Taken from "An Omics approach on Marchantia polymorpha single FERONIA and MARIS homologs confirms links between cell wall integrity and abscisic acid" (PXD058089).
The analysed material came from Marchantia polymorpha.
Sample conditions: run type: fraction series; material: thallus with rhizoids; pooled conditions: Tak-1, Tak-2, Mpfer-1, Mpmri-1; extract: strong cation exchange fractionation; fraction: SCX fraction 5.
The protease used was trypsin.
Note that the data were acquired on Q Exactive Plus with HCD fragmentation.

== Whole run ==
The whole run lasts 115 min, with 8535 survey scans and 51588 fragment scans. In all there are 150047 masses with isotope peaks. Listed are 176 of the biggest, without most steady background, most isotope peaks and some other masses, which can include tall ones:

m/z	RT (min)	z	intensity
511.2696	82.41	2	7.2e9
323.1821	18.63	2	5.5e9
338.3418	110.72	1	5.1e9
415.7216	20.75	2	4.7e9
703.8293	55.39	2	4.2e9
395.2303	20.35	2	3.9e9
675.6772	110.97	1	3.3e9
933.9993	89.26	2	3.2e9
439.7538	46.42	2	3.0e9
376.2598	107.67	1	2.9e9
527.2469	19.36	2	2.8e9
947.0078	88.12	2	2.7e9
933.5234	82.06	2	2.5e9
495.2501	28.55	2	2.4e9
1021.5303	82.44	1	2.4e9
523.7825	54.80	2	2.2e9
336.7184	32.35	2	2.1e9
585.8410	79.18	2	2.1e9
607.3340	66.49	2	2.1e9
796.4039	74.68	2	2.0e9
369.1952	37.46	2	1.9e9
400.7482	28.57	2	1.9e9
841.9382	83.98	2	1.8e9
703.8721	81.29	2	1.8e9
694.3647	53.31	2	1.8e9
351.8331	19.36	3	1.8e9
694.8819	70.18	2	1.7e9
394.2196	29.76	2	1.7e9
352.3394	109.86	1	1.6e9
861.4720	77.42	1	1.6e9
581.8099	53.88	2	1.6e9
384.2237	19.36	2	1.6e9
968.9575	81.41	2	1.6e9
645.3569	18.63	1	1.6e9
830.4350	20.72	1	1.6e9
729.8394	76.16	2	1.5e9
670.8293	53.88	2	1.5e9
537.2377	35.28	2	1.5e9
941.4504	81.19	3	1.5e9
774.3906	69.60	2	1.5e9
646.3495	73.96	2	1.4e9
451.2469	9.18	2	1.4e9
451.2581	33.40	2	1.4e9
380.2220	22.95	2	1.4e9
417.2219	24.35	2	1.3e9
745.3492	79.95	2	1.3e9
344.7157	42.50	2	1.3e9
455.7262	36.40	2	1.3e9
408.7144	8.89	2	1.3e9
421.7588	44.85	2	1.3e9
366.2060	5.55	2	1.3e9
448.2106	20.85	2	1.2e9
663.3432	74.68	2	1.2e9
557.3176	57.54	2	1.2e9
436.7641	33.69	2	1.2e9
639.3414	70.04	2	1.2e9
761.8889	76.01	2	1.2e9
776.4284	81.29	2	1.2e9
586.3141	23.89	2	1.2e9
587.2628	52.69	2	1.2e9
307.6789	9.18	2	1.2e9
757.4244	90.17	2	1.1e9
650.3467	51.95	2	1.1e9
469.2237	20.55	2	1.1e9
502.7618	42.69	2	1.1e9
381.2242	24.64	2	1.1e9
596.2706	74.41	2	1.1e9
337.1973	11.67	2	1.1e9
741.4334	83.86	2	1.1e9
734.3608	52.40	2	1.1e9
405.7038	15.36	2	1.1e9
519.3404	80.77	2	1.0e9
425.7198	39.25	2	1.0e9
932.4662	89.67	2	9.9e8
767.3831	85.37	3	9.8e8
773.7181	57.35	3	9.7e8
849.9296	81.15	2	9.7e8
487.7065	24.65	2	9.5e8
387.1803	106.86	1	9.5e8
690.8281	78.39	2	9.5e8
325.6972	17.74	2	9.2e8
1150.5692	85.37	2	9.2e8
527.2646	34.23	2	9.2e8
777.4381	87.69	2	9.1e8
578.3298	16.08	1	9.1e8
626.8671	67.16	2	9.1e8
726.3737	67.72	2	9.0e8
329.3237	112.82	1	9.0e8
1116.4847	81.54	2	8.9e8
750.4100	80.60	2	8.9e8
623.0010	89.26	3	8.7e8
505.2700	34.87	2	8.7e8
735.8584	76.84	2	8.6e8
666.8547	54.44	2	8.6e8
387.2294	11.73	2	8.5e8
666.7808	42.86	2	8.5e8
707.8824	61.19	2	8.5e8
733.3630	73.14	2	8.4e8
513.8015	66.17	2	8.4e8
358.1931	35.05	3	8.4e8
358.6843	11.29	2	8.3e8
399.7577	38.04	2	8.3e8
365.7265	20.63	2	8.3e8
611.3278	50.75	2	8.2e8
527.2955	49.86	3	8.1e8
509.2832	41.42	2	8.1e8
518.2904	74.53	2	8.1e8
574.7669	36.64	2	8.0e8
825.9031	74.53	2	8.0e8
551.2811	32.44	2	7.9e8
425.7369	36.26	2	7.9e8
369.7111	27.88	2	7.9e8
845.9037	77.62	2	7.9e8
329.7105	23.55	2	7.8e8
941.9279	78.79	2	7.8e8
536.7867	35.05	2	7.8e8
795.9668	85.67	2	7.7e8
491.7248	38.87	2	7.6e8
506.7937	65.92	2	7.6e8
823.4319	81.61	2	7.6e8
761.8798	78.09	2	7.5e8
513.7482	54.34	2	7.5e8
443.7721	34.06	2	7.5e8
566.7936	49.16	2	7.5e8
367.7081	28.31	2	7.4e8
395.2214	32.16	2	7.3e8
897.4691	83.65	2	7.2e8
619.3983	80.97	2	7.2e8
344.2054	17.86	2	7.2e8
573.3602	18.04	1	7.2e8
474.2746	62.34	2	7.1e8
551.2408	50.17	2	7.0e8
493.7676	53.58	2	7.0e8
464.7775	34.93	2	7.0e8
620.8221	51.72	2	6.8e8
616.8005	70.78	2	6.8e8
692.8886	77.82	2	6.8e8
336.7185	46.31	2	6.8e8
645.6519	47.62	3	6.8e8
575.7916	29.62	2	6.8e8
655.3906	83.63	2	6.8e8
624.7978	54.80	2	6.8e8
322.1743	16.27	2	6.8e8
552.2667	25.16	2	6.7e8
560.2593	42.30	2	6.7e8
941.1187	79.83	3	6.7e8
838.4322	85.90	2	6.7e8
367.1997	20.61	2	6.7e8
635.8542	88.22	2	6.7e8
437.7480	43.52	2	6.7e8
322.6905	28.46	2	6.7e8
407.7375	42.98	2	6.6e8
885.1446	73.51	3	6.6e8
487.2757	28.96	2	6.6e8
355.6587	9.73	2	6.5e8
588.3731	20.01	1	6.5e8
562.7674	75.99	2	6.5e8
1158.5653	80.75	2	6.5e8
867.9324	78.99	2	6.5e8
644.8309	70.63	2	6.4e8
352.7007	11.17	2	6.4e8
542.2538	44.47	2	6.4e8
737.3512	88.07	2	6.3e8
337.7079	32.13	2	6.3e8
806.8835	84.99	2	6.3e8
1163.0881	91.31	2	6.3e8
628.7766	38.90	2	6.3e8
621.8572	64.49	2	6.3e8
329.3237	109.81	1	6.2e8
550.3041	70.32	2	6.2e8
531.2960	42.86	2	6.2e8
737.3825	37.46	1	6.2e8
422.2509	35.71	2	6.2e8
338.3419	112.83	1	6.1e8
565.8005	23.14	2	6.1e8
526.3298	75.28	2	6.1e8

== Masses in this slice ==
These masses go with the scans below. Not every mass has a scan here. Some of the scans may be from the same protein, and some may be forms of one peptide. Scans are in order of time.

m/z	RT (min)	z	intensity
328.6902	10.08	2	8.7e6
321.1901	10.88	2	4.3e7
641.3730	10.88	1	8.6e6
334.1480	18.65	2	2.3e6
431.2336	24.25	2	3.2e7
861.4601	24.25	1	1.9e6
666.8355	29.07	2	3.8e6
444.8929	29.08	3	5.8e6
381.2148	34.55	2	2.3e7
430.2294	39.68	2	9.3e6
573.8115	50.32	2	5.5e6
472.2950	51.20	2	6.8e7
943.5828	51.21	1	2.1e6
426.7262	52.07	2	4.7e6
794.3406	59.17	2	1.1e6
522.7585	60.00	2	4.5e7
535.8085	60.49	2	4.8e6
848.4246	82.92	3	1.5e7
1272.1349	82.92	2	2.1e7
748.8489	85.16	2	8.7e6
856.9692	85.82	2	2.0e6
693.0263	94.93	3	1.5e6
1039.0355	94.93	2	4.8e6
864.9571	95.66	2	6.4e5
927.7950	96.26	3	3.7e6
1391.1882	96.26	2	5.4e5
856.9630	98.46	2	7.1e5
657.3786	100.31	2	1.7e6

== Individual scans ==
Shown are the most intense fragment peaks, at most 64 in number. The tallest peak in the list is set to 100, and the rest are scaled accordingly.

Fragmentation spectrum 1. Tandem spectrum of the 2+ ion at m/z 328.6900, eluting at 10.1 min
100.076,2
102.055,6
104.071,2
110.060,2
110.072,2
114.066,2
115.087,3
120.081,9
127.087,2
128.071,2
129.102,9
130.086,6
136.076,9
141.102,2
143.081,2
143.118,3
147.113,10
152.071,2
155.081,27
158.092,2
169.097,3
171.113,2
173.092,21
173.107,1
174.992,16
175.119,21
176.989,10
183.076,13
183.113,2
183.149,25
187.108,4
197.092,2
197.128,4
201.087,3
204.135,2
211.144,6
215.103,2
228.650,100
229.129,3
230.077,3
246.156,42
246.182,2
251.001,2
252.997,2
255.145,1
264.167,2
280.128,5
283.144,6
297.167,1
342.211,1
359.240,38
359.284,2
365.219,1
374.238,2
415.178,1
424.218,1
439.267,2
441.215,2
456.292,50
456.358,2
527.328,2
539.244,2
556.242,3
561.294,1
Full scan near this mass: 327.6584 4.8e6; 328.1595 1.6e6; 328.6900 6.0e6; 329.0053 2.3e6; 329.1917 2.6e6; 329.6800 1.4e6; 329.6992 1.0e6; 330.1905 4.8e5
Assignments: -
Putative peptide: none found

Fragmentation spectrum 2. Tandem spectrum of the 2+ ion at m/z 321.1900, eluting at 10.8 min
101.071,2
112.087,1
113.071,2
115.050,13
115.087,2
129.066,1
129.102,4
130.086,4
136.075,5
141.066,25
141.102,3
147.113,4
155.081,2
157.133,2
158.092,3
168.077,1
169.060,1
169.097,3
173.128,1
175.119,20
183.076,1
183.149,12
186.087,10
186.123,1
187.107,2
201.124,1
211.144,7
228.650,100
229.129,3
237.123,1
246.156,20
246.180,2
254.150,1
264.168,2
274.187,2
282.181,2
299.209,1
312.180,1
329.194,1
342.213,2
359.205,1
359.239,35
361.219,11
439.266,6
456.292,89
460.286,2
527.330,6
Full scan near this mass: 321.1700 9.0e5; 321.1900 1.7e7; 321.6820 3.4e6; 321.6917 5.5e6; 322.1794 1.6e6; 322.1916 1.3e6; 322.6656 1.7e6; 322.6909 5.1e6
Assignments: 175.119 y1 +R, 246.156 y2 +A, 359.239 y3 +L, 456.292 y4 +P, 228.650 y4^2+, 527.330 y5 +A, 264.168 y5^2+, 115.050 b2 +GG, 186.087 b3 +A, 229.129 y2-NH3, 342.213 y3-NH3, 439.266 y4-NH3, 168.077 b3-H2O, 158.092 a3, 101.071 int. GA-CO, 129.066 int. GA, 141.102 int. AP-CO, 169.097 int. AP, 183.149 int. PL-CO, 211.144 int. PL, 282.181 int. APL, 112.087 immonium R-NH3
Putative peptide: GGAPLAR
Confidence: 99%
Source protein: Subtilisin-like protease SBT5.3 (AXG93_1409s1070, A0A176WHY1)

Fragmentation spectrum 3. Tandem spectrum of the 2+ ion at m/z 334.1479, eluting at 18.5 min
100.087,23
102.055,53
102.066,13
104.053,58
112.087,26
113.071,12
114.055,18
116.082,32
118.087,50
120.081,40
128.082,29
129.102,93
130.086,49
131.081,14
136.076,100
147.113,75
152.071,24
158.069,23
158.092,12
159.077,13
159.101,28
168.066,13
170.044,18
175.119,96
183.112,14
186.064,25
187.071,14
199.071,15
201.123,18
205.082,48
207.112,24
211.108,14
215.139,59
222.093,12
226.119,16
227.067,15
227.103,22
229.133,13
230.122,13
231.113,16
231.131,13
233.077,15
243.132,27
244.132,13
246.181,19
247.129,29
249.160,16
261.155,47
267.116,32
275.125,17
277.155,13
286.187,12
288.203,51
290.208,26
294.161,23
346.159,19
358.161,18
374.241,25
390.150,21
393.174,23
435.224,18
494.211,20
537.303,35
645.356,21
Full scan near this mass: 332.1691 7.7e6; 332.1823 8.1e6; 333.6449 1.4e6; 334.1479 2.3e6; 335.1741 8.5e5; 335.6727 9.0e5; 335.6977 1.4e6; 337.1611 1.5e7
Assignments: -
Putative peptide: no confident match

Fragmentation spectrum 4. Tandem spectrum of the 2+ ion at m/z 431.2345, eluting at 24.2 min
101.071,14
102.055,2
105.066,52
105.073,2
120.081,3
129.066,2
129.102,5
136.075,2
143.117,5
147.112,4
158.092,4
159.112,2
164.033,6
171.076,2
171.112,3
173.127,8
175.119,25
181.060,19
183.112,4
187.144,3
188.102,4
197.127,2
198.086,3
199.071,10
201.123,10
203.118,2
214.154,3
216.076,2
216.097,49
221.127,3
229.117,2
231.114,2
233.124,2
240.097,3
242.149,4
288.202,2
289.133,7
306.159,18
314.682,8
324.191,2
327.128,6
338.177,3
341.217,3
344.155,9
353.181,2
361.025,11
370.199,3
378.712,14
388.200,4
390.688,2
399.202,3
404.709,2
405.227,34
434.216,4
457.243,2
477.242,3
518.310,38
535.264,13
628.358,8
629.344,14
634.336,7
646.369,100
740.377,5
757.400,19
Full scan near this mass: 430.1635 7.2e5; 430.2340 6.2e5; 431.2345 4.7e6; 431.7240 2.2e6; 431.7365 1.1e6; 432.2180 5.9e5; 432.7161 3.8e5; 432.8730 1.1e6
Assignments: 175.119 y1 +R, 306.159 y2 +M, 405.227 y3 +V, 518.310 y4 +I, 646.369 y5 +Q, 216.097 b2 +SQ, 344.155 b3 +Q, 457.243 b4 +I, 158.092 y1-NH3, 289.133 y2-NH3, 388.200 y3-NH3, 629.344 y5-NH3, 757.400 y6-NH3, 198.086 b2-H2O, 199.071 b2-NH3, 327.128 b3-NH3, 188.102 a2, 214.154 int. QI-CO, 231.114 int. VM, 242.149 int. QI, 341.217 int. QIV, 101.071 immonium Q
Putative peptide: SQQIVMR
Confidence: 99%
Source protein: Subtilisin-like protease SBT5.3 (AXG93_1409s1070, A0A176WHY1)

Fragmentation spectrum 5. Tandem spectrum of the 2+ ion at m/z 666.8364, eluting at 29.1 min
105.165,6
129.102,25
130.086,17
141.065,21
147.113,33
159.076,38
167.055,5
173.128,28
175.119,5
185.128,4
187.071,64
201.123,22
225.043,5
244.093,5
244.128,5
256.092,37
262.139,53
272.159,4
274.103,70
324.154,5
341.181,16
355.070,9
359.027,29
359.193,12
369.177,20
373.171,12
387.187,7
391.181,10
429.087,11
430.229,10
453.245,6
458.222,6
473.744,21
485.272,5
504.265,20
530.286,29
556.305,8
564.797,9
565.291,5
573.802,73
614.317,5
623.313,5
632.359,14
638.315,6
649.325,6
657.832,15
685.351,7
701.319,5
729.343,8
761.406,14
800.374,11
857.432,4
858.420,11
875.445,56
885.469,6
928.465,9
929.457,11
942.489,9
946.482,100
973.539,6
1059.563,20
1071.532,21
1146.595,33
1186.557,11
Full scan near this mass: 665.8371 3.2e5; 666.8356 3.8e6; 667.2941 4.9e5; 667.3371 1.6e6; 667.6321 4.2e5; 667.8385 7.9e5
Assignments: 147.113 y1 +K, 262.139 y2 +D, 391.181 y3 +E, 504.265 y4 +L, 632.359 y5 +K, 761.406 y6 +E, 875.445 y7 +N, 946.482 y8 +A, 473.744 y8^2+, 1059.563 y9 +L, 530.286 y9^2+, 1146.595 y10 +S, 573.802 y10^2+, 187.071 b2 +GE, 274.103 b3 +S, 387.187 b4 +L, 458.222 b5 +A, 942.489 b9, 1071.532 b10 +E, 1186.557 b11 +D, 129.102 y1-H2O, 130.086 y1-NH3, 244.128 y2-H2O, 373.171 y3-H2O, 857.432 y7-H2O, 858.420 y7-NH3, 928.465 y8-H2O, 929.457 y8-NH3, 564.797 y10-H2O^2+, 565.291 y10-NH3^2+, 256.092 b3-H2O, 369.177 b4-H2O, 159.076 a2, 359.193 a4, 430.229 a5, 657.832 parent-H2O^2+, 173.128 int. SL-CO, 185.128 int. LA, 201.123 int. SL, 244.093 int. NE, 272.159 int. SLA, 485.272 int. NEKL
Putative peptide: GESLANEKLEDK
Confidence: 99%
Source protein: Subtilisin-like protease SBT5.3 (AXG93_1409s1070, A0A176WHY1)

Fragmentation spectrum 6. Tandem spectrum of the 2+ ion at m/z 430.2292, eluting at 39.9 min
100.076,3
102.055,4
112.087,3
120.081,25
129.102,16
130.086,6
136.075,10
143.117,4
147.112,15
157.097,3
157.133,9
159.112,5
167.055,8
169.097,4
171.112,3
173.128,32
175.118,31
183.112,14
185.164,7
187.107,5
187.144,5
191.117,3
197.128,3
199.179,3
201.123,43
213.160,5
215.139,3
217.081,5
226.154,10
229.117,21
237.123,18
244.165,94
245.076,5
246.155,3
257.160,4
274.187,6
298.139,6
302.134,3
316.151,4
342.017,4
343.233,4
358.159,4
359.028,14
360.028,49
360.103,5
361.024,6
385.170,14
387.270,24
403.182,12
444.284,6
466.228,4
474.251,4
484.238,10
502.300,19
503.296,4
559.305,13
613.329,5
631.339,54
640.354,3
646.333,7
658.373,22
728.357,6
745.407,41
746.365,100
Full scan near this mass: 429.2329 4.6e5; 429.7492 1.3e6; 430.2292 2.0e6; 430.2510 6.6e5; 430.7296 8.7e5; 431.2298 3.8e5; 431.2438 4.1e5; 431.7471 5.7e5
Assignments: 175.118 y1 +R, 274.187 y2 +V, 387.270 y3 +I, 502.300 y4 +D, 631.339 y5 +E, 229.117 b2 +DL, 358.159 b3 +E, 257.160 y2-NH3, 613.329 y5-H2O, 201.123 a2, 102.055 immonium E, 112.087 immonium R-NH3
Putative peptide: DLEDIVR
Confidence: 90%
Other candidates: LDEDIVR (5%)
Two adjacent residues could be the other way round.
Source protein: Uncharacterized protein (AXG93_4368s2010, A0A176VZM0)
Probable second peptide in the scan: ISVDTVPK, 2+, precursor 429.75. Ions: 147.112 y1, 244.165 y2, 343.233 y3, 559.305 y5, 658.373 y6, 745.407 y7

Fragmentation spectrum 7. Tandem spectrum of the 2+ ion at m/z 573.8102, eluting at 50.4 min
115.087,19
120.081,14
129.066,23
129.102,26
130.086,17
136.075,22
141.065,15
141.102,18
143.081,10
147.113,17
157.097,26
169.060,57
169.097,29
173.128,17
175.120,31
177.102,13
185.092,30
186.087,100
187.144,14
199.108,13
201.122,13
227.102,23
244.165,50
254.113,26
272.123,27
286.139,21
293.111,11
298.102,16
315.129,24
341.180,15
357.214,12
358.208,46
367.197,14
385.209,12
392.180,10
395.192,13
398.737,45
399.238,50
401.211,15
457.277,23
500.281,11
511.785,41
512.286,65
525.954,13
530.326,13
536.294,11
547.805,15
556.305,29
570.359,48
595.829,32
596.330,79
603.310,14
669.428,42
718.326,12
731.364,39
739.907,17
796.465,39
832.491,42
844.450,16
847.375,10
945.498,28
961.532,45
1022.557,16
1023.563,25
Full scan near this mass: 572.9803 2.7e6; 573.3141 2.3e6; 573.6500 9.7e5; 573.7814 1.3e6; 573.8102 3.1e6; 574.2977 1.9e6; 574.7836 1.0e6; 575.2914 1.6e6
Assignments: 147.113 y1 +K, 244.165 y2 +P, 358.208 y3 +N, 457.277 y4 +V, 570.359 y5 +L, 669.428 y6 +V, 832.491 y7 +Y, 961.532 y8 +E, 186.087 b2 +GQ, 315.129 b3 +E, 129.102 y1-H2O, 130.086 y1-NH3, 341.180 y3-NH3, 536.294 y9-H2O^2+, 169.060 b2-NH3, 298.102 b3-NH3, 392.180 int. EYV, 136.075 immonium Y
Putative peptide: GQEYVLVNPK
Confidence: 99%
Source protein: Peptide deformylase (AXG93_1921s1130, A0A176WNP6)
Probable second peptide in the scan: AAPSSLPAPEPAKVPER, 3+, precursor 572.98. Ions: 143.081 b2, 175.120 y1, 401.211 y3, 500.281 y4, 796.465 y7, 1022.557 y9

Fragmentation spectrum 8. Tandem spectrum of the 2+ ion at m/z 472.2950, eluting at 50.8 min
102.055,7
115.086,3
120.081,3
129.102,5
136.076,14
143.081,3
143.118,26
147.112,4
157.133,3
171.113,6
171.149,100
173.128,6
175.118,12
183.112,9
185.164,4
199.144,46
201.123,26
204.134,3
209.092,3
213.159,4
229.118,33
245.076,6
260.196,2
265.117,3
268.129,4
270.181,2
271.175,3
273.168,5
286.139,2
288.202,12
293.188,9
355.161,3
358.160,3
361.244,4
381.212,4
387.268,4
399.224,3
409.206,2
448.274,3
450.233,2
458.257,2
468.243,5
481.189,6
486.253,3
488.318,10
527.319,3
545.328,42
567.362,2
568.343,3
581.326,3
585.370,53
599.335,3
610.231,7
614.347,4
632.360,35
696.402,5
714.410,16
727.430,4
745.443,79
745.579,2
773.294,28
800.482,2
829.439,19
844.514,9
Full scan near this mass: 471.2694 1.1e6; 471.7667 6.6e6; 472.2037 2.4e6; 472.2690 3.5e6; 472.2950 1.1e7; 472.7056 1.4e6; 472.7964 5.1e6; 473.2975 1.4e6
Assignments: 147.112 y1 +K, 260.196 y2 +L, 361.244 y3 +T, 448.274 y4 +S, 545.328 y5 +P, 273.168 y5^2+, 632.360 y6 +S, 745.443 y7 +I, 844.514 y8 +V, 199.144 b2 +VV, 129.102 y1-H2O, 527.319 y5-H2O, 614.347 y6-H2O, 727.430 y7-H2O, 171.149 a2, 173.128 int. IS-CO, 183.112 int. IS-H2O, 185.164 int. VI-CO, 201.123 int. IS, 213.159 int. VI, 268.129 int. PST-H2O, 286.139 int. PST, 399.224 int. PSTL
Putative peptide: VVISPSTLK
Confidence: 99%
Source protein: Subtilisin-like protease SBT5.3 (AXG93_1409s1070, A0A176WHY1)
Probable second peptide in the scan: LDEPTVLR, 2+, precursor 471.77. Ions: 175.118 y1, 229.118 b2, 288.202 y2, 358.160 b3, 387.268 y3, 488.318 y4, 585.370 y5, 714.410 y6, 829.439 y7

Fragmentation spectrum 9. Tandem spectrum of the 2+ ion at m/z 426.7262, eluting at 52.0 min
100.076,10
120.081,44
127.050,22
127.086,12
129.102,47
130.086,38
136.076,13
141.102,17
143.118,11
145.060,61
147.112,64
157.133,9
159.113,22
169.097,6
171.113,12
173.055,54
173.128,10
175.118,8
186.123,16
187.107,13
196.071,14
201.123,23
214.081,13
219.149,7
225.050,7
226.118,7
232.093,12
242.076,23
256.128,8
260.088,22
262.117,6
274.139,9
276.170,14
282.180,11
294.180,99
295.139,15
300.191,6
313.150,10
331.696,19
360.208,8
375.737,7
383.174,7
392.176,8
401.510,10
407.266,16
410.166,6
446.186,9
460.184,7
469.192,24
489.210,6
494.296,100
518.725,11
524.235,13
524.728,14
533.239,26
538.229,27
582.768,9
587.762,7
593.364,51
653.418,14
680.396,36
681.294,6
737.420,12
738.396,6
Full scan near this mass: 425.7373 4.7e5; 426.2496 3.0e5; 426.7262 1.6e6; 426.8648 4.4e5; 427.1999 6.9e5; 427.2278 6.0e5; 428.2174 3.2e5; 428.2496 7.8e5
Assignments: 147.112 y1 +K, 294.180 y2 +F, 407.266 y3 +I, 494.296 y4 +S, 593.364 y5 +V, 680.396 y6 +S, 737.420 y7 +G, 173.055 b2 +DG, 260.088 b3 +S, 446.186 b5 +VS, 129.102 y1-H2O, 130.086 y1-NH3, 276.170 y2-H2O, 331.696 y6-H2O^2+, 360.208 y7-H2O^2+, 242.076 b3-H2O, 145.060 a2, 232.093 a3, 159.113 int. SV-CO, 169.097 int. SV-H2O, 173.128 int. SI-CO, 187.107 int. SV, 201.123 int. SI, 256.128 int. SVS-H2O, 274.139 int. SVS, 282.180 int. VSI-H2O, 300.191 int. VSI, 120.081 immonium F
Putative peptide: DGSVSIFK
Confidence: 99%
Source protein: glutamine--fructose-6-phosphate transaminase (isomerizing) (MARPO_0131s0027, A0A2R6W861)

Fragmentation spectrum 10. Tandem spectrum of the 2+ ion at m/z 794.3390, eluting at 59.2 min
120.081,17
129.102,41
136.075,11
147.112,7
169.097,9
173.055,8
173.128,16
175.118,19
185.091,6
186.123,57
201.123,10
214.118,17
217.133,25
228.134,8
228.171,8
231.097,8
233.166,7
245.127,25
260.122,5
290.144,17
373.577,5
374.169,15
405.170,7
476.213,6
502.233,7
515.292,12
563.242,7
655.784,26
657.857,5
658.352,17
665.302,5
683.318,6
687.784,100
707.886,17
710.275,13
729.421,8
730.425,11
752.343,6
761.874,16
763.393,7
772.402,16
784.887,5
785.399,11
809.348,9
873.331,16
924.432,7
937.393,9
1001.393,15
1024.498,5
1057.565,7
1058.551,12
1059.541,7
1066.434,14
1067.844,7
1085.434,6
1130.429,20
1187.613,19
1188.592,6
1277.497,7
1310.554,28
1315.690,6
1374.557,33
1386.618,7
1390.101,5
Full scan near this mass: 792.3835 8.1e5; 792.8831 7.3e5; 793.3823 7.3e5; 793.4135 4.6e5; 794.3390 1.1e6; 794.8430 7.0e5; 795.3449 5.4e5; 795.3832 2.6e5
Assignments: 175.118 y1 +R, 290.144 y2 +D, 405.170 y3 +D, 476.213 y4 +A, 563.242 y5 +S, 710.275 y6 +M[Oxidation], 873.331 y7 +Y, 1001.393 y8 +Q, 1130.429 y9 +E, 1277.497 y10 +F, 1374.557 y11 +P, 687.784 y11^2+, 214.118 b2 +NV, 937.393 y8-CH4SO, 1066.434 y9-CH4SO, 1310.554 y11-CH4SO, 655.784 y11-CH4SO^2+, 186.123 a2, 217.133 int. PF-CO, 245.127 int. PF, 374.169 int. PFE, 120.081 immonium F, 136.075 immonium Y
Putative peptide: NVPFEQYM[Oxidation]SADDR
Confidence: 99%
Source protein: Uncharacterized protein (AXG93_4368s2010, A0A176VZM0)

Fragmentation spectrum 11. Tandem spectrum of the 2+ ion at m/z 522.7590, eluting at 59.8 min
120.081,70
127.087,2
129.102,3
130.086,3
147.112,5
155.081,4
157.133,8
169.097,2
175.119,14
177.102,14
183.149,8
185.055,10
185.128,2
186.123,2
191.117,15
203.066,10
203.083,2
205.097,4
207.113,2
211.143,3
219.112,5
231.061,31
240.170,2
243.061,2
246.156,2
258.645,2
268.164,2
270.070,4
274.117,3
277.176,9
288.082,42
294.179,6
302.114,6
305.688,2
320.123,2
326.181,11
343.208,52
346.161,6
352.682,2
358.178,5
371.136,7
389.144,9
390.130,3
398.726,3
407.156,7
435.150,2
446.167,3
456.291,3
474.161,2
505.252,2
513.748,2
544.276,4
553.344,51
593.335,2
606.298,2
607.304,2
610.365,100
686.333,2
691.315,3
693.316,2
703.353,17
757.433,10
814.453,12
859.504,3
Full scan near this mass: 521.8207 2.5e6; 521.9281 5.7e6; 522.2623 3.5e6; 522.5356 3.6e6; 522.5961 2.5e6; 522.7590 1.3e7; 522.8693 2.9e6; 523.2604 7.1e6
Assignments: 175.119 y1 +R, 246.156 y2 +A, 343.208 y3 +P, 456.291 y4 +I, 553.344 y5 +P, 277.176 y5^2+, 610.365 y6 +G, 305.688 y6^2+, 757.433 y7 +F, 814.453 y8 +G, 231.061 b2 +DD, 288.082 b3 +G, 435.150 b4 +F, 326.181 y3-NH3, 593.335 y6-NH3, 270.070 b3-H2O, 474.161 b5-H2O, 203.066 a2, 407.156 a4, 513.748 parent-H2O^2+, 127.087 int. GP-CO, 155.081 int. GP, 169.097 int. PA, 177.102 int. GF-CO, 183.149 int. PI-CO, 205.097 int. GF, 211.143 int. PI, 268.164 int. GPI, 320.123 int. DGF, 120.081 immonium F
Putative peptide: DDGFGPIPAR
Confidence: 99%
Source protein: Subtilisin-like protease SBT5.3 (AXG93_1409s1070, A0A176WHY1)

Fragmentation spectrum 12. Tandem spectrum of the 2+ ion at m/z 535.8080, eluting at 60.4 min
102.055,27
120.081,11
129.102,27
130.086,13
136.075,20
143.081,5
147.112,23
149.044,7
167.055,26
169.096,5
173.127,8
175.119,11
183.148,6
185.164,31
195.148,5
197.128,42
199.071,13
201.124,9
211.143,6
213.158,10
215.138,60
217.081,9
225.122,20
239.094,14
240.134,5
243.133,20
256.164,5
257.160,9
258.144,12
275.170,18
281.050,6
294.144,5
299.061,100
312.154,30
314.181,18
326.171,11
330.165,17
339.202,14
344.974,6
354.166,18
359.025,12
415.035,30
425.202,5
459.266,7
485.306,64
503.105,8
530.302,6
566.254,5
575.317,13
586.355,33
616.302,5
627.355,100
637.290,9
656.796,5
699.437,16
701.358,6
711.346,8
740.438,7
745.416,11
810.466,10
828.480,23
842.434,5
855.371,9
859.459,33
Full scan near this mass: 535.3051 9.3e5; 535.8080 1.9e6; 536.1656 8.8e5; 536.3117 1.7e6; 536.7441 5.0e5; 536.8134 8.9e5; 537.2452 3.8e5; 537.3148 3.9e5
Assignments: 147.112 y1 +K, 275.170 y2 +Q, 485.306 y4 +PI, 586.355 y5 +T, 699.437 y6 +L, 828.480 y7 +E, 243.133 b2 +EL, 129.102 y1-H2O, 130.086 y1-NH3, 257.160 y2-H2O, 258.144 y2-NH3, 810.466 y7-H2O, 225.122 b2-H2O, 354.166 b3-H2O, 102.055 a1, 215.138 a2, 339.202 int. PIQ
Putative peptide: ELELTPIQK
Confidence: 99%
Source protein: Small ribosomal subunit protein mS35 mitochondrial conserved domain-containing protein (AXG93_1712s1720, A0A176W0J8)
Probable second peptide in the scan: EHDALAISDEVYDK, 3+, precursor 535.59. Ions: 425.202 y3, 566.254 b5, 637.290 b6, 855.371 y7

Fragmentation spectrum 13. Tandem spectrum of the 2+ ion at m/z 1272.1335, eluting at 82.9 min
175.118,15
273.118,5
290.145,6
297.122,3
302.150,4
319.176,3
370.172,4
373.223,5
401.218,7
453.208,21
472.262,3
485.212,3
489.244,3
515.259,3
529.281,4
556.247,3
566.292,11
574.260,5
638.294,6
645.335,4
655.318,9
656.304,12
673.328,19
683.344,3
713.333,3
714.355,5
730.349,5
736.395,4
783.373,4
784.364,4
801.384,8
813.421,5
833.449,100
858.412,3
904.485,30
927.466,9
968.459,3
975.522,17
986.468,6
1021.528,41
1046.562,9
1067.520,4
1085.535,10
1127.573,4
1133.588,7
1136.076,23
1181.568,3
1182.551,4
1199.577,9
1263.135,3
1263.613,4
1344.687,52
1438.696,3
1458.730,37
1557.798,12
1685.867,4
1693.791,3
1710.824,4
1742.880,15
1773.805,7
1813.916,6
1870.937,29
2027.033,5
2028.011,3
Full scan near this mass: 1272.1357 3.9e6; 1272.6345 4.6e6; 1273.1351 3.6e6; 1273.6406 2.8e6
Assignments: 175.118 y1 +R, 290.145 y2 +D, 453.208 y3 +Y, 566.292 y4 +I, 736.395 y6 +GL, 833.449 y7 +P, 904.485 y8 +A, 975.522 y9 +A, 1046.562 y10 +A, 1133.588 y11 +S, 1344.687 y13 +PN, 1458.730 y14 +N, 1557.798 y15 +V, 1685.867 y16 +Q, 1742.880 y17 +G, 1813.916 y18 +A, 1870.937 y19 +G, 2027.033 y21 +GV, 1136.076 y23^2+ +PF, 273.118 b3 +ASN, 370.172 b4 +P, 574.260 b6 +FG, 673.328 b7 +V, 730.349 b8 +G, 801.384 b9 +A, 858.412 b10 +G, 986.468 b11 +Q, 1085.535 b12 +V, 1199.577 b13 +N, 1710.824 b19, 927.466 y19-NH3^2+, 1127.573 y23-NH3^2+, 556.247 b6-H2O, 655.318 b7-H2O, 656.304 b7-NH3, 783.373 b9-H2O, 784.364 b9-NH3, 968.459 b11-H2O, 1067.520 b12-H2O, 1181.568 b13-H2O, 1182.551 b13-NH3, 1693.791 b19-NH3, 645.335 a7, 1263.135 parent-H2O^2+, 1263.613 parent-NH3^2+, 302.150 int. PFG, 401.218 int. PFGV
Putative peptide: ASNPFGVGAGQVNPNSAAAPGLIYDR
Confidence: 99%
Source protein: Subtilisin-like protease SBT5.3 (AXG93_1409s1070, A0A176WHY1)

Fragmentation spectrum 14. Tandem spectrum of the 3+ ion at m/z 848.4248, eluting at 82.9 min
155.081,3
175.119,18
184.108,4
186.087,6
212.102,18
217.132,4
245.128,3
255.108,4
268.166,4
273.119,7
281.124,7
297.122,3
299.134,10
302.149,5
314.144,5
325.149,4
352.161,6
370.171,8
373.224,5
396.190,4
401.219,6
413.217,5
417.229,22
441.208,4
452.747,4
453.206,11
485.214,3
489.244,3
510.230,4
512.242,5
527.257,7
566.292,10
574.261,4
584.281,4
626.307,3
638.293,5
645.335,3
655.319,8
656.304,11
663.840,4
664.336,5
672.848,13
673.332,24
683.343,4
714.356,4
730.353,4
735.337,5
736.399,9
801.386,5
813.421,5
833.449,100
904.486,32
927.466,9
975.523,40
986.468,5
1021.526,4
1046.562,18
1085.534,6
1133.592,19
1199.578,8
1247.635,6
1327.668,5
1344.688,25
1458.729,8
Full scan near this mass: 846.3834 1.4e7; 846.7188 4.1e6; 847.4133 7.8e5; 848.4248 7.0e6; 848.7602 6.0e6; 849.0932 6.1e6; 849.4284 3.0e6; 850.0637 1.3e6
The same neutral mass as scan 13, at another charge and at about the same time. The peaks in common include that scan's y6, y7, y8, y9, y10, y11, y13 and y14.
Assignments: 175.119 y1 +R, 453.206 y3 +YD, 566.292 y4 +I, 736.399 y6 +GL, 833.449 y7 +P, 417.229 y7^2+, 904.486 y8 +A, 452.747 y8^2+, 975.523 y9 +A, 1046.562 y10 +A, 1133.592 y11 +S, 1247.635 y12 +N, 1344.688 y13 +P, 672.848 y13^2+, 1458.729 y14 +N, 273.119 b3 +ASN, 370.171 b4 +P, 574.261 b6 +FG, 673.332 b7 +V, 730.353 b8 +G, 801.386 b9 +A, 986.468 b11 +GQ, 1085.534 b12 +V, 1199.578 b13 +N, 1327.668 y13-NH3, 663.840 y13-H2O^2+, 664.336 y13-NH3^2+, 927.466 y19-NH3^2+, 255.108 b3-H2O, 352.161 b4-H2O, 655.319 b7-H2O, 656.304 b7-NH3, 645.335 a7, 155.081 int. PG, 184.108 int. NP-CO, 186.087 int. GQ, 212.102 int. NP, 217.132 int. PF-CO, 245.128 int. PF, 268.166 int. PGL, 281.124 int. SNP-H2O, 299.134 int. SNP, 302.149 int. PFG, 314.144 int. GAGQ, 401.219 int. PFGV, 441.208 int. PNSAA, 512.242 int. PNSAAA
Putative peptide: ASNPFGVGAGQVNPNSAAAPGLIYDR
Confidence: 99%
Source protein: Subtilisin-like protease SBT5.3 (AXG93_1409s1070, A0A176WHY1)

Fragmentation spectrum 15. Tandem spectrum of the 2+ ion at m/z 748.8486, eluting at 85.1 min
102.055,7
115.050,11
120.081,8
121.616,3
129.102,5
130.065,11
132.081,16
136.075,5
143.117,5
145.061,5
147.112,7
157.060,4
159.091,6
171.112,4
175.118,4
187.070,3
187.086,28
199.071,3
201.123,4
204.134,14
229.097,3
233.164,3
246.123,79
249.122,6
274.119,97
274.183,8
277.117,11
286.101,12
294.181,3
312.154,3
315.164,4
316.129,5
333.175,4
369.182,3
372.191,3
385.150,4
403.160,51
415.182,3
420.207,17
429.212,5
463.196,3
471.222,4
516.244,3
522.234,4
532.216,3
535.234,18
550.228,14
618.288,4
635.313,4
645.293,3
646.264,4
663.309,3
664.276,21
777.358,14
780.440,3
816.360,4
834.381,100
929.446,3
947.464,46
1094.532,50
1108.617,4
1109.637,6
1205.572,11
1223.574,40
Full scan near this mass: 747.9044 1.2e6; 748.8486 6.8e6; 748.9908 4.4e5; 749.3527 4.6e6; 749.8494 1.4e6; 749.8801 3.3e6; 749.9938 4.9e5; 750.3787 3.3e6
Assignments: 147.112 y1 +K, 204.134 y2 +G, 333.175 y3 +E, 420.207 y4 +S, 535.234 y5 +D, 664.276 y6 +E, 777.358 y7 +L, 834.381 y8 +G, 947.464 y9 +L, 1094.532 y10 +F, 1223.574 y11 +E, 274.119 b2 +SW, 403.160 b3 +E, 550.228 b4 +F, 663.309 b5 +L, 129.102 y1-H2O, 315.164 y3-H2O, 646.264 y6-H2O, 929.446 y9-H2O, 1205.572 y11-H2O, 385.150 b3-H2O, 532.216 b4-H2O, 246.123 a2, 522.234 a4, 635.313 a5, 143.117 int. LG-CO, 171.112 int. LG, 187.070 int. EG, 249.122 int. EF-CO, 277.117 int. EF, 316.129 int. WE, 415.182 int. GLED, 463.196 int. WEF, 102.055 immonium E, 120.081 immonium F, 159.091 immonium W
Putative peptide: SWEFLGLEDSEGK
Confidence: 99%
Source protein: Subtilisin-like protease SBT5.3 (AXG93_1409s1070, A0A176WHY1)

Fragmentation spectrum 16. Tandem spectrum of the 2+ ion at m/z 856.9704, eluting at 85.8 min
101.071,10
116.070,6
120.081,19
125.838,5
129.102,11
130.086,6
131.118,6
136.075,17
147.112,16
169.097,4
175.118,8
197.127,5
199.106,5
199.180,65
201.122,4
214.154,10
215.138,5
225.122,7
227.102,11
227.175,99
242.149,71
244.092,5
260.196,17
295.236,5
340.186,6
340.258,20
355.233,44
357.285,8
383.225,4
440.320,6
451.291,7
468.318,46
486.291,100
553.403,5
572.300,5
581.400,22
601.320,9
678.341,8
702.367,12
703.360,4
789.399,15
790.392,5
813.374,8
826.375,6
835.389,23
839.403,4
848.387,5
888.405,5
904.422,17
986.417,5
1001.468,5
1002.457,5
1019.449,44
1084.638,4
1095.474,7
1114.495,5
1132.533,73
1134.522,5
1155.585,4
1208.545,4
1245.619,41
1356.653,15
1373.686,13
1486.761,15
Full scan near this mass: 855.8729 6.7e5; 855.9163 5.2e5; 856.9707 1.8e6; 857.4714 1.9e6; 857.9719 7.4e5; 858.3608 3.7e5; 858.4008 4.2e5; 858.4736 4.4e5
Assignments: 147.112 y1 +K, 260.196 y2 +I, 486.291 y4 +PE, 601.320 y5 +D, 702.367 y6 +T, 789.399 y7 +S, 904.422 y8 +D, 1019.449 y9 +D, 1132.533 y10 +L, 1245.619 y11 +I, 1373.686 y12 +Q, 1486.761 y13 +I, 227.175 b2 +II, 340.258 b3 +I, 468.318 b4 +Q, 581.400 b5 +I, 129.102 y1-H2O, 130.086 y1-NH3, 1356.653 y12-NH3, 678.341 y12-H2O^2+, 451.291 b4-NH3, 199.180 a2, 440.320 a4, 553.403 a5, 199.106 int. PE-CO, 214.154 int. IQ-CO, 227.102 int. PE, 242.149 int. IQ, 340.186 int. PEI, 355.233 int. IIQ, 101.071 immonium Q
Putative peptide: IIIQILDDSTDPEIK
Confidence: 99%
Source protein: glucomannan 4-beta-mannosyltransferase (Mp_1g22770, A0AAF6AT82)

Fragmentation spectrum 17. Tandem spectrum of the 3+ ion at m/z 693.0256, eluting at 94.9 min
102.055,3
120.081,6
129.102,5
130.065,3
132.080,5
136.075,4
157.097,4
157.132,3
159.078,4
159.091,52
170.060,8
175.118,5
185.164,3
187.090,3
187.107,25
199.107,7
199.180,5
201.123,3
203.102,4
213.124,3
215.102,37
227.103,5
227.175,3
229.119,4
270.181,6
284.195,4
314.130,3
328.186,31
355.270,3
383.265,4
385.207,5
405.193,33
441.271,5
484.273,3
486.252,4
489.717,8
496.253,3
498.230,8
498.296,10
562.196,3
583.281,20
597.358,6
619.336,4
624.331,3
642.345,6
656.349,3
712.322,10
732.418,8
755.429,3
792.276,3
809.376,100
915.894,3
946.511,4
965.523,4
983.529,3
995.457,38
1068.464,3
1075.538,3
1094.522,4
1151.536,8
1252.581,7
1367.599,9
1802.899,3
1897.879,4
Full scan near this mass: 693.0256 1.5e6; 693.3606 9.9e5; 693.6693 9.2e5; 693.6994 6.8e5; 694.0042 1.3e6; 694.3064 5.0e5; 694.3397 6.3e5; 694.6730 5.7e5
Assignments: 175.118 y1 +R, 496.253 y4 +ASY, 583.281 y5 +S, 712.322 y6 +E, 809.376 y7 +P, 405.193 y7^2+, 995.457 y8 +W, 498.230 y8^2+, 1094.522 y9 +V, 1151.536 y10 +G, 1252.581 y11 +T, 1367.599 y12 +D, 215.102 b2 +DV, 328.186 b3 +I, 441.271 b4 +I, 498.296 b5 +G, 597.358 b6 +V, 983.529 b10, 489.717 y8-NH3^2+, 965.523 b10-H2O, 187.107 a2, 129.102 int. GV-CO, 157.097 int. GV, 159.078 int. TG, 199.107 int. PE-CO, 199.180 int. II-CO, 201.123 int. LD-CO, 227.103 int. PE, 227.175 int. II, 229.119 int. LD, 270.181 int. IGV, 284.195 int. IIG, 383.265 int. VIIG, 385.207 int. GVLD, 102.055 immonium E, 136.075 immonium Y, 159.091 immonium W
Putative peptide: DVIIGVLDTGVWPESASYR
Confidence: 99%
Source protein: Subtilisin-like protease SBT5.3 (AXG93_1409s1070, A0A176WHY1)

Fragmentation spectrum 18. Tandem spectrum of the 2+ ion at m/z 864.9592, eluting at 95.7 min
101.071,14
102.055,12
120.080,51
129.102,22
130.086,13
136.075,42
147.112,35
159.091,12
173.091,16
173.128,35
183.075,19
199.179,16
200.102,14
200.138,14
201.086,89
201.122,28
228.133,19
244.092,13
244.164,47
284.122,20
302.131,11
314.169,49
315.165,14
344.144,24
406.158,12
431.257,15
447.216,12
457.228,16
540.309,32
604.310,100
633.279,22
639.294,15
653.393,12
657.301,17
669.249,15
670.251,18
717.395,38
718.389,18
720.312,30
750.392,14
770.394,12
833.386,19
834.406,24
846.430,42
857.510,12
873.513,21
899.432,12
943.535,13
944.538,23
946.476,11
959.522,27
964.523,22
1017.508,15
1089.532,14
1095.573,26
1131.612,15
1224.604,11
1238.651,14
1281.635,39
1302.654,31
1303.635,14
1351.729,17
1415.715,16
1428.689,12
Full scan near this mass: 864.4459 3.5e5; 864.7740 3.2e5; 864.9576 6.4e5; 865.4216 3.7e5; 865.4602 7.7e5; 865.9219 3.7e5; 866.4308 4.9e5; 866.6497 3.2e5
Assignments: 147.112 y1 +K, 604.310 y5, 717.395 y6 +L, 846.430 y7 +E, 959.522 y8 +L, 1302.654 y11 +DDL, 1415.715 y12 +I, 201.086 b2 +EA, 314.169 b3 +I, 657.301 b6 +IDD, 770.394 b7 +L, 129.102 y1-H2O, 130.086 y1-NH3, 540.309 y5-CH4SO, 653.393 y6-CH4SO, 1238.651 y11-CH4SO, 183.075 b2-H2O, 639.294 b6-H2O, 102.055 a1, 173.091 a2, 344.144 int. IDD, 457.228 int. IIDD
Putative peptide: EAIIDDLLELPNM[Oxidation]VK
Confidence: 99%
Source protein: glutamine--fructose-6-phosphate transaminase (isomerizing) (MARPO_0131s0027, A0A2R6W861)

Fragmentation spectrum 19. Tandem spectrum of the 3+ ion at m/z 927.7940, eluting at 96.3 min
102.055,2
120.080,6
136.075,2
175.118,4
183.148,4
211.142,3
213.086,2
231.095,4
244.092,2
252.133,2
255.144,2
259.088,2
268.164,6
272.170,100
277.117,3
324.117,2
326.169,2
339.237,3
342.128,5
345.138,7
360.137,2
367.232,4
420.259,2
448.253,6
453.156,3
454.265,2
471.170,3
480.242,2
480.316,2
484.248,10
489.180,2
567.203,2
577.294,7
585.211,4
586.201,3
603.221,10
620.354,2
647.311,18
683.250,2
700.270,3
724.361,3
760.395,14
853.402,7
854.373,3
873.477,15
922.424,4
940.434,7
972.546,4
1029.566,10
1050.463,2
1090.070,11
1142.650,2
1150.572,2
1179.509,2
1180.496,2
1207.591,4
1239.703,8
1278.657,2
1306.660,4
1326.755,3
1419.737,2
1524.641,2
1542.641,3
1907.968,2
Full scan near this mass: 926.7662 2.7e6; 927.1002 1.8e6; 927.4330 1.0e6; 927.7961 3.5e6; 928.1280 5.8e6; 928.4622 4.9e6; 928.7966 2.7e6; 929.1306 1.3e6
Assignments: 175.118 y1 +R, 272.170 y2 +P, 484.248 y4 +PD, 647.311 y5 +Y, 760.395 y6 +L, 873.477 y7 +I, 972.546 y8 +V, 1029.566 y9 +G, 1142.650 y10 +L, 1239.703 y11 +P, 620.354 y11^2+, 1090.070 y20^2+, 259.088 b2 +EE, 360.137 b3 +T, 489.180 b4 +E, 603.221 b5 +N, 700.270 b6 +P, 1050.463 b10, 1179.509 b11 +E, 1542.641 b14 +FES, 255.144 y2-NH3, 342.128 b3-H2O, 471.170 b4-H2O, 585.211 b5-H2O, 586.201 b5-NH3, 683.250 b6-NH3, 1524.641 b14-H2O, 102.055 a1, 231.095 a2, 183.148 int. PL-CO, 211.142 int. PL, 213.086 int. PD, 244.092 int. EN, 252.133 int. PPG, 268.164 int. PLG, 277.117 int. EF, 326.169 int. PVE, 345.138 int. TEN, 367.232 int. PLGV, 448.253 int. PPGPV, 480.242 int. PGPVE, 480.316 int. PLGVI, 577.294 int. PPGPVE, 120.080 immonium F, 136.075 immonium Y
Putative peptide: EETENPPGPVEFESPLGVILYPDPR
Confidence: 99%
Source protein: Peptide deformylase (AXG93_1921s1130, A0A176WNP6)

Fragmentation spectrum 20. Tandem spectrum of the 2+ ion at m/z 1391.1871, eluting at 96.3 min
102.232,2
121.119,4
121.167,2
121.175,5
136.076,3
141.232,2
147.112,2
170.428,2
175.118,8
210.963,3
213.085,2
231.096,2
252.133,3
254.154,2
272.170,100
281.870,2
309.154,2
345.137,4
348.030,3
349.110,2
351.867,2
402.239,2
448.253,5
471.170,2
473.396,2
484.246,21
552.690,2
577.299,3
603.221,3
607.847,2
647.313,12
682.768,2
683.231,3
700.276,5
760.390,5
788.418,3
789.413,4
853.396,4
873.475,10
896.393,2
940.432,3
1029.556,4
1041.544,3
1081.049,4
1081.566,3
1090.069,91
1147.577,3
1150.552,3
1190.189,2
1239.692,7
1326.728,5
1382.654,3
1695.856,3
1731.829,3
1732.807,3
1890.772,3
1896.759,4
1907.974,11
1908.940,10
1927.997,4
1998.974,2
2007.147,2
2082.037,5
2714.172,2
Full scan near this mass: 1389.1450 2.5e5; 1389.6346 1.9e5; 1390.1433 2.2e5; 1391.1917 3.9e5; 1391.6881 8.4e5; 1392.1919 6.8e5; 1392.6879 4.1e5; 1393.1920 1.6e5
Same neutral mass as scan 19, at another charge and at about the same time. The peaks in common include that scan's y2, y4, y5, y6, y7, y9, y11 and y20^2+.
Assignments: 175.118 y1 +R, 272.170 y2 +P, 484.246 y4 +PD, 647.313 y5 +Y, 760.390 y6 +L, 873.475 y7 +I, 1029.556 y9 +GV, 1239.692 y11 +PL, 1326.728 y12 +S, 1927.997 y17, 1041.544 y19^2+ +PG, 1090.069 y20^2+ +P, 603.221 b5, 700.276 b6 +P, 1081.049 y20-H2O^2+, 1081.566 y20-NH3^2+, 471.170 b4-H2O, 231.096 a2, 1382.654 parent-NH3^2+, 213.085 int. PD, 252.133 int. PPG, 309.154 int. NPP, 345.137 int. TEN, 448.253 int. PPGPV, 136.076 immonium Y
Putative peptide: EETENPPGPVEFESPLGVILYPDPR
Confidence: 98%
Source protein: Peptide deformylase (AXG93_1921s1130, A0A176WNP6)

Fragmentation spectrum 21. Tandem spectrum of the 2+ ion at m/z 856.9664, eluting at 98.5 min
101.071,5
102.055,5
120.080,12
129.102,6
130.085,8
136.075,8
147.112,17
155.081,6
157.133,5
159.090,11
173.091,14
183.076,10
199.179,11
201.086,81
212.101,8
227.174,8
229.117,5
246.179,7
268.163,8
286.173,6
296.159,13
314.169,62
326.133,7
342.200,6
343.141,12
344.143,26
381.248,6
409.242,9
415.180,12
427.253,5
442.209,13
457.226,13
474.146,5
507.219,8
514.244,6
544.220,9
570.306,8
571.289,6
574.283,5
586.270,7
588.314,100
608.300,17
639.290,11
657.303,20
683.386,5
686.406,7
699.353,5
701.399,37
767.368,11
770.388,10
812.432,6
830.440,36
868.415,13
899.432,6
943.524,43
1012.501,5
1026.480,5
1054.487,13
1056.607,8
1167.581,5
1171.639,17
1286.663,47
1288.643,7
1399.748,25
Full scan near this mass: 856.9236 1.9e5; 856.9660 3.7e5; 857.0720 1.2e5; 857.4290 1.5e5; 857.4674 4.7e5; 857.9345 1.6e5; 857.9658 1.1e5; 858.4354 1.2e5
Relative to scan 18, this peptide measures about 15.99 Da lighter. Shared peaks include that scan's b2, b3, b6, b7 and y1. Shifted by that mass: scan 18's y5 to 588.314, y6 to 701.399, y7 to 830.440, y8 to 943.524, y11 to 1286.663.
Assignments: 147.112 y1 +K, 246.179 y2 +V, 588.314 y5 +PNM, 701.399 y6 +L, 830.440 y7 +E, 943.524 y8 +L, 1056.607 y9 +L, 1171.639 y10 +D, 1286.663 y11 +D, 1399.748 y12 +I, 201.086 b2 +EA, 314.169 b3 +I, 427.253 b4 +I, 657.303 b6 +DD, 770.388 b7 +L, 129.102 y1-H2O, 130.085 y1-NH3, 571.289 y5-NH3, 812.432 y7-H2O, 183.076 b2-H2O, 296.159 b3-H2O, 409.242 b4-H2O, 639.290 b6-H2O, 102.055 a1, 173.091 a2, 286.173 a3, 199.179 int. II-CO, 212.101 int. PN, 227.174 int. II, 229.117 int. ID, 342.200 int. IID, 343.141 int. PNM, 344.143 int. IDD, 442.209 int. PNMV, 457.226 int. IIDD
Putative peptide: EAIIDDLLELPNMVK
Confidence: 90%
Source protein: glutamine--fructose-6-phosphate transaminase (isomerizing) (MARPO_0131s0027, A0A2R6W861)

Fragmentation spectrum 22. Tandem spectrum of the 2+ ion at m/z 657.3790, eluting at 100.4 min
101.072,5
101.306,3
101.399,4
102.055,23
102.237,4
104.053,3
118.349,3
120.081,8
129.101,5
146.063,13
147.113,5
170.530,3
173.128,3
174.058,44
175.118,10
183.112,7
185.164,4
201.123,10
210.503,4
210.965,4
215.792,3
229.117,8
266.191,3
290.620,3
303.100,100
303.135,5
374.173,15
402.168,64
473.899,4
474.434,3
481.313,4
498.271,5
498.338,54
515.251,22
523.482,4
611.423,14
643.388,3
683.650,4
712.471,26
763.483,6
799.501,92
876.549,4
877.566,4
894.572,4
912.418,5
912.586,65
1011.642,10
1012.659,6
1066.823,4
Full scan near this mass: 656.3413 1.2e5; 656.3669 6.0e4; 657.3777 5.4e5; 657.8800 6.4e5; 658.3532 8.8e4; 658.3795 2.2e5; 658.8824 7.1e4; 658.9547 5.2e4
Assignments: 175.118 y1 +R, 498.338 y4 +PIL, 611.423 y5 +I, 712.471 y6 +T, 799.501 y7 +S, 912.586 y8 +L, 174.058 b1 +[Acetyl]-M, 303.100 b2 +E, 402.168 b3 +V, 515.251 b4 +L, 481.313 y4-NH3, 894.572 y8-H2O, 146.063 a1, 374.173 a3, 173.128 int. LS-CO, 183.112 int. LS-H2O, 201.123 int. LS, 229.117 int. EV, 102.055 immonium E, 104.053 immonium M
Putative peptide: [Acetyl]-MEVLSTIPILR
Confidence: 99%
Source protein: Bleomycin resistance protein (Mp_5g10450, A0AAF6BGY3)

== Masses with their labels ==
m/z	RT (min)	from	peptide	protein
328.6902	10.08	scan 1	unknown	-
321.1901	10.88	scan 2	GGAPLAR	Subtilisin-like protease SBT5.3 (A0A176WHY1)
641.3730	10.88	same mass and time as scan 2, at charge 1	GGAPLAR	Subtilisin-like protease SBT5.3 (A0A176WHY1)
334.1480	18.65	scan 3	unknown	-
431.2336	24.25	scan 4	SQQIVMR	Subtilisin-like protease SBT5.3 (A0A176WHY1)
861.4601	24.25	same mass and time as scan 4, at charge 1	SQQIVMR	Subtilisin-like protease SBT5.3 (A0A176WHY1)
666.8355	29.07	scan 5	GESLANEKLEDK	Subtilisin-like protease SBT5.3 (A0A176WHY1)
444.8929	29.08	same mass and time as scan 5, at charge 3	GESLANEKLEDK	Subtilisin-like protease SBT5.3 (A0A176WHY1)
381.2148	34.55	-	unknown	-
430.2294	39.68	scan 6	DLEDIVR	Uncharacterized protein (A0A176VZM0)
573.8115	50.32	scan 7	GQEYVLVNPK	Peptide deformylase (A0A176WNP6)
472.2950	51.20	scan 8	VVISPSTLK	Subtilisin-like protease SBT5.3 (A0A176WHY1)
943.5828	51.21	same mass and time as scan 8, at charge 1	VVISPSTLK	Subtilisin-like protease SBT5.3 (A0A176WHY1)
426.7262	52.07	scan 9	DGSVSIFK	glutamine--fructose-6-phosphate transaminase (isomerizing) (A0A2R6W861)
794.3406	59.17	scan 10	NVPFEQYM[Oxidation]SADDR	Uncharacterized protein (A0A176VZM0)
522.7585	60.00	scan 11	DDGFGPIPAR	Subtilisin-like protease SBT5.3 (A0A176WHY1)
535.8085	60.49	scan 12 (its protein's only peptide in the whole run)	ELELTPIQK	Small ribosomal subunit protein mS35 mitochondrial conserved domain-containing protein (A0A176W0J8) (rests on one peptide)
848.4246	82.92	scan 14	ASNPFGVGAGQVNPNSAAAPGLIYDR	Subtilisin-like protease SBT5.3 (A0A176WHY1)
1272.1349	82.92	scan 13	ASNPFGVGAGQVNPNSAAAPGLIYDR	Subtilisin-like protease SBT5.3 (A0A176WHY1)
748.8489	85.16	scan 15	SWEFLGLEDSEGK	Subtilisin-like protease SBT5.3 (A0A176WHY1)
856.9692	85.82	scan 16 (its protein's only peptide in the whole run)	IIIQILDDSTDPEIK	glucomannan 4-beta-mannosyltransferase (A0AAF6AT82) (rests on one peptide)
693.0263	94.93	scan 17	DVIIGVLDTGVWPESASYR	Subtilisin-like protease SBT5.3 (A0A176WHY1)
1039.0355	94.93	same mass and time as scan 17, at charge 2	DVIIGVLDTGVWPESASYR	Subtilisin-like protease SBT5.3 (A0A176WHY1)
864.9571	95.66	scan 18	EAIIDDLLELPNM[Oxidation]VK	glutamine--fructose-6-phosphate transaminase (isomerizing) (A0A2R6W861)
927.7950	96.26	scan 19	EETENPPGPVEFESPLGVILYPDPR	Peptide deformylase (A0A176WNP6)
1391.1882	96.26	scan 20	EETENPPGPVEFESPLGVILYPDPR	Peptide deformylase (A0A176WNP6)
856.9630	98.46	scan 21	EAIIDDLLELPNMVK	glutamine--fructose-6-phosphate transaminase (isomerizing) (A0A2R6W861)
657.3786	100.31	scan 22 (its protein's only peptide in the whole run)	[Acetyl]-MEVLSTIPILR	Bleomycin resistance protein (A0AAF6BGY3) (rests on one peptide)

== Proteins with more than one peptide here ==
- Scans 2, 4, 5, 8, 11, 13, 14, 15 and 17: 8 peptides of Subtilisin-like protease SBT5.3 (AXG93_1409s1070, A0A176WHY1). These scans cover residues 105-117, 132-160, 242-248, 364-375, 604-629, 680-686 and 710-718 of its 768 residues.
- Scans 6 and 10: 2 peptides of Uncharacterized protein (AXG93_4368s2010, A0A176VZM0). These scans cover residues 196-202 and 433-445 of its 613 residues.
- Scans 7, 19 and 20: 2 peptides of Peptide deformylase (AXG93_1921s1130, A0A176WNP6). These scans cover residues 193-217 and 274-283 of its 388 residues.
- Scans 9, 18 and 21: 2 peptides of glutamine--fructose-6-phosphate transaminase (isomerizing) (MARPO_0131s0027, A0A2R6W861). These scans cover residues 286-293 and 515-529 of its 694 residues.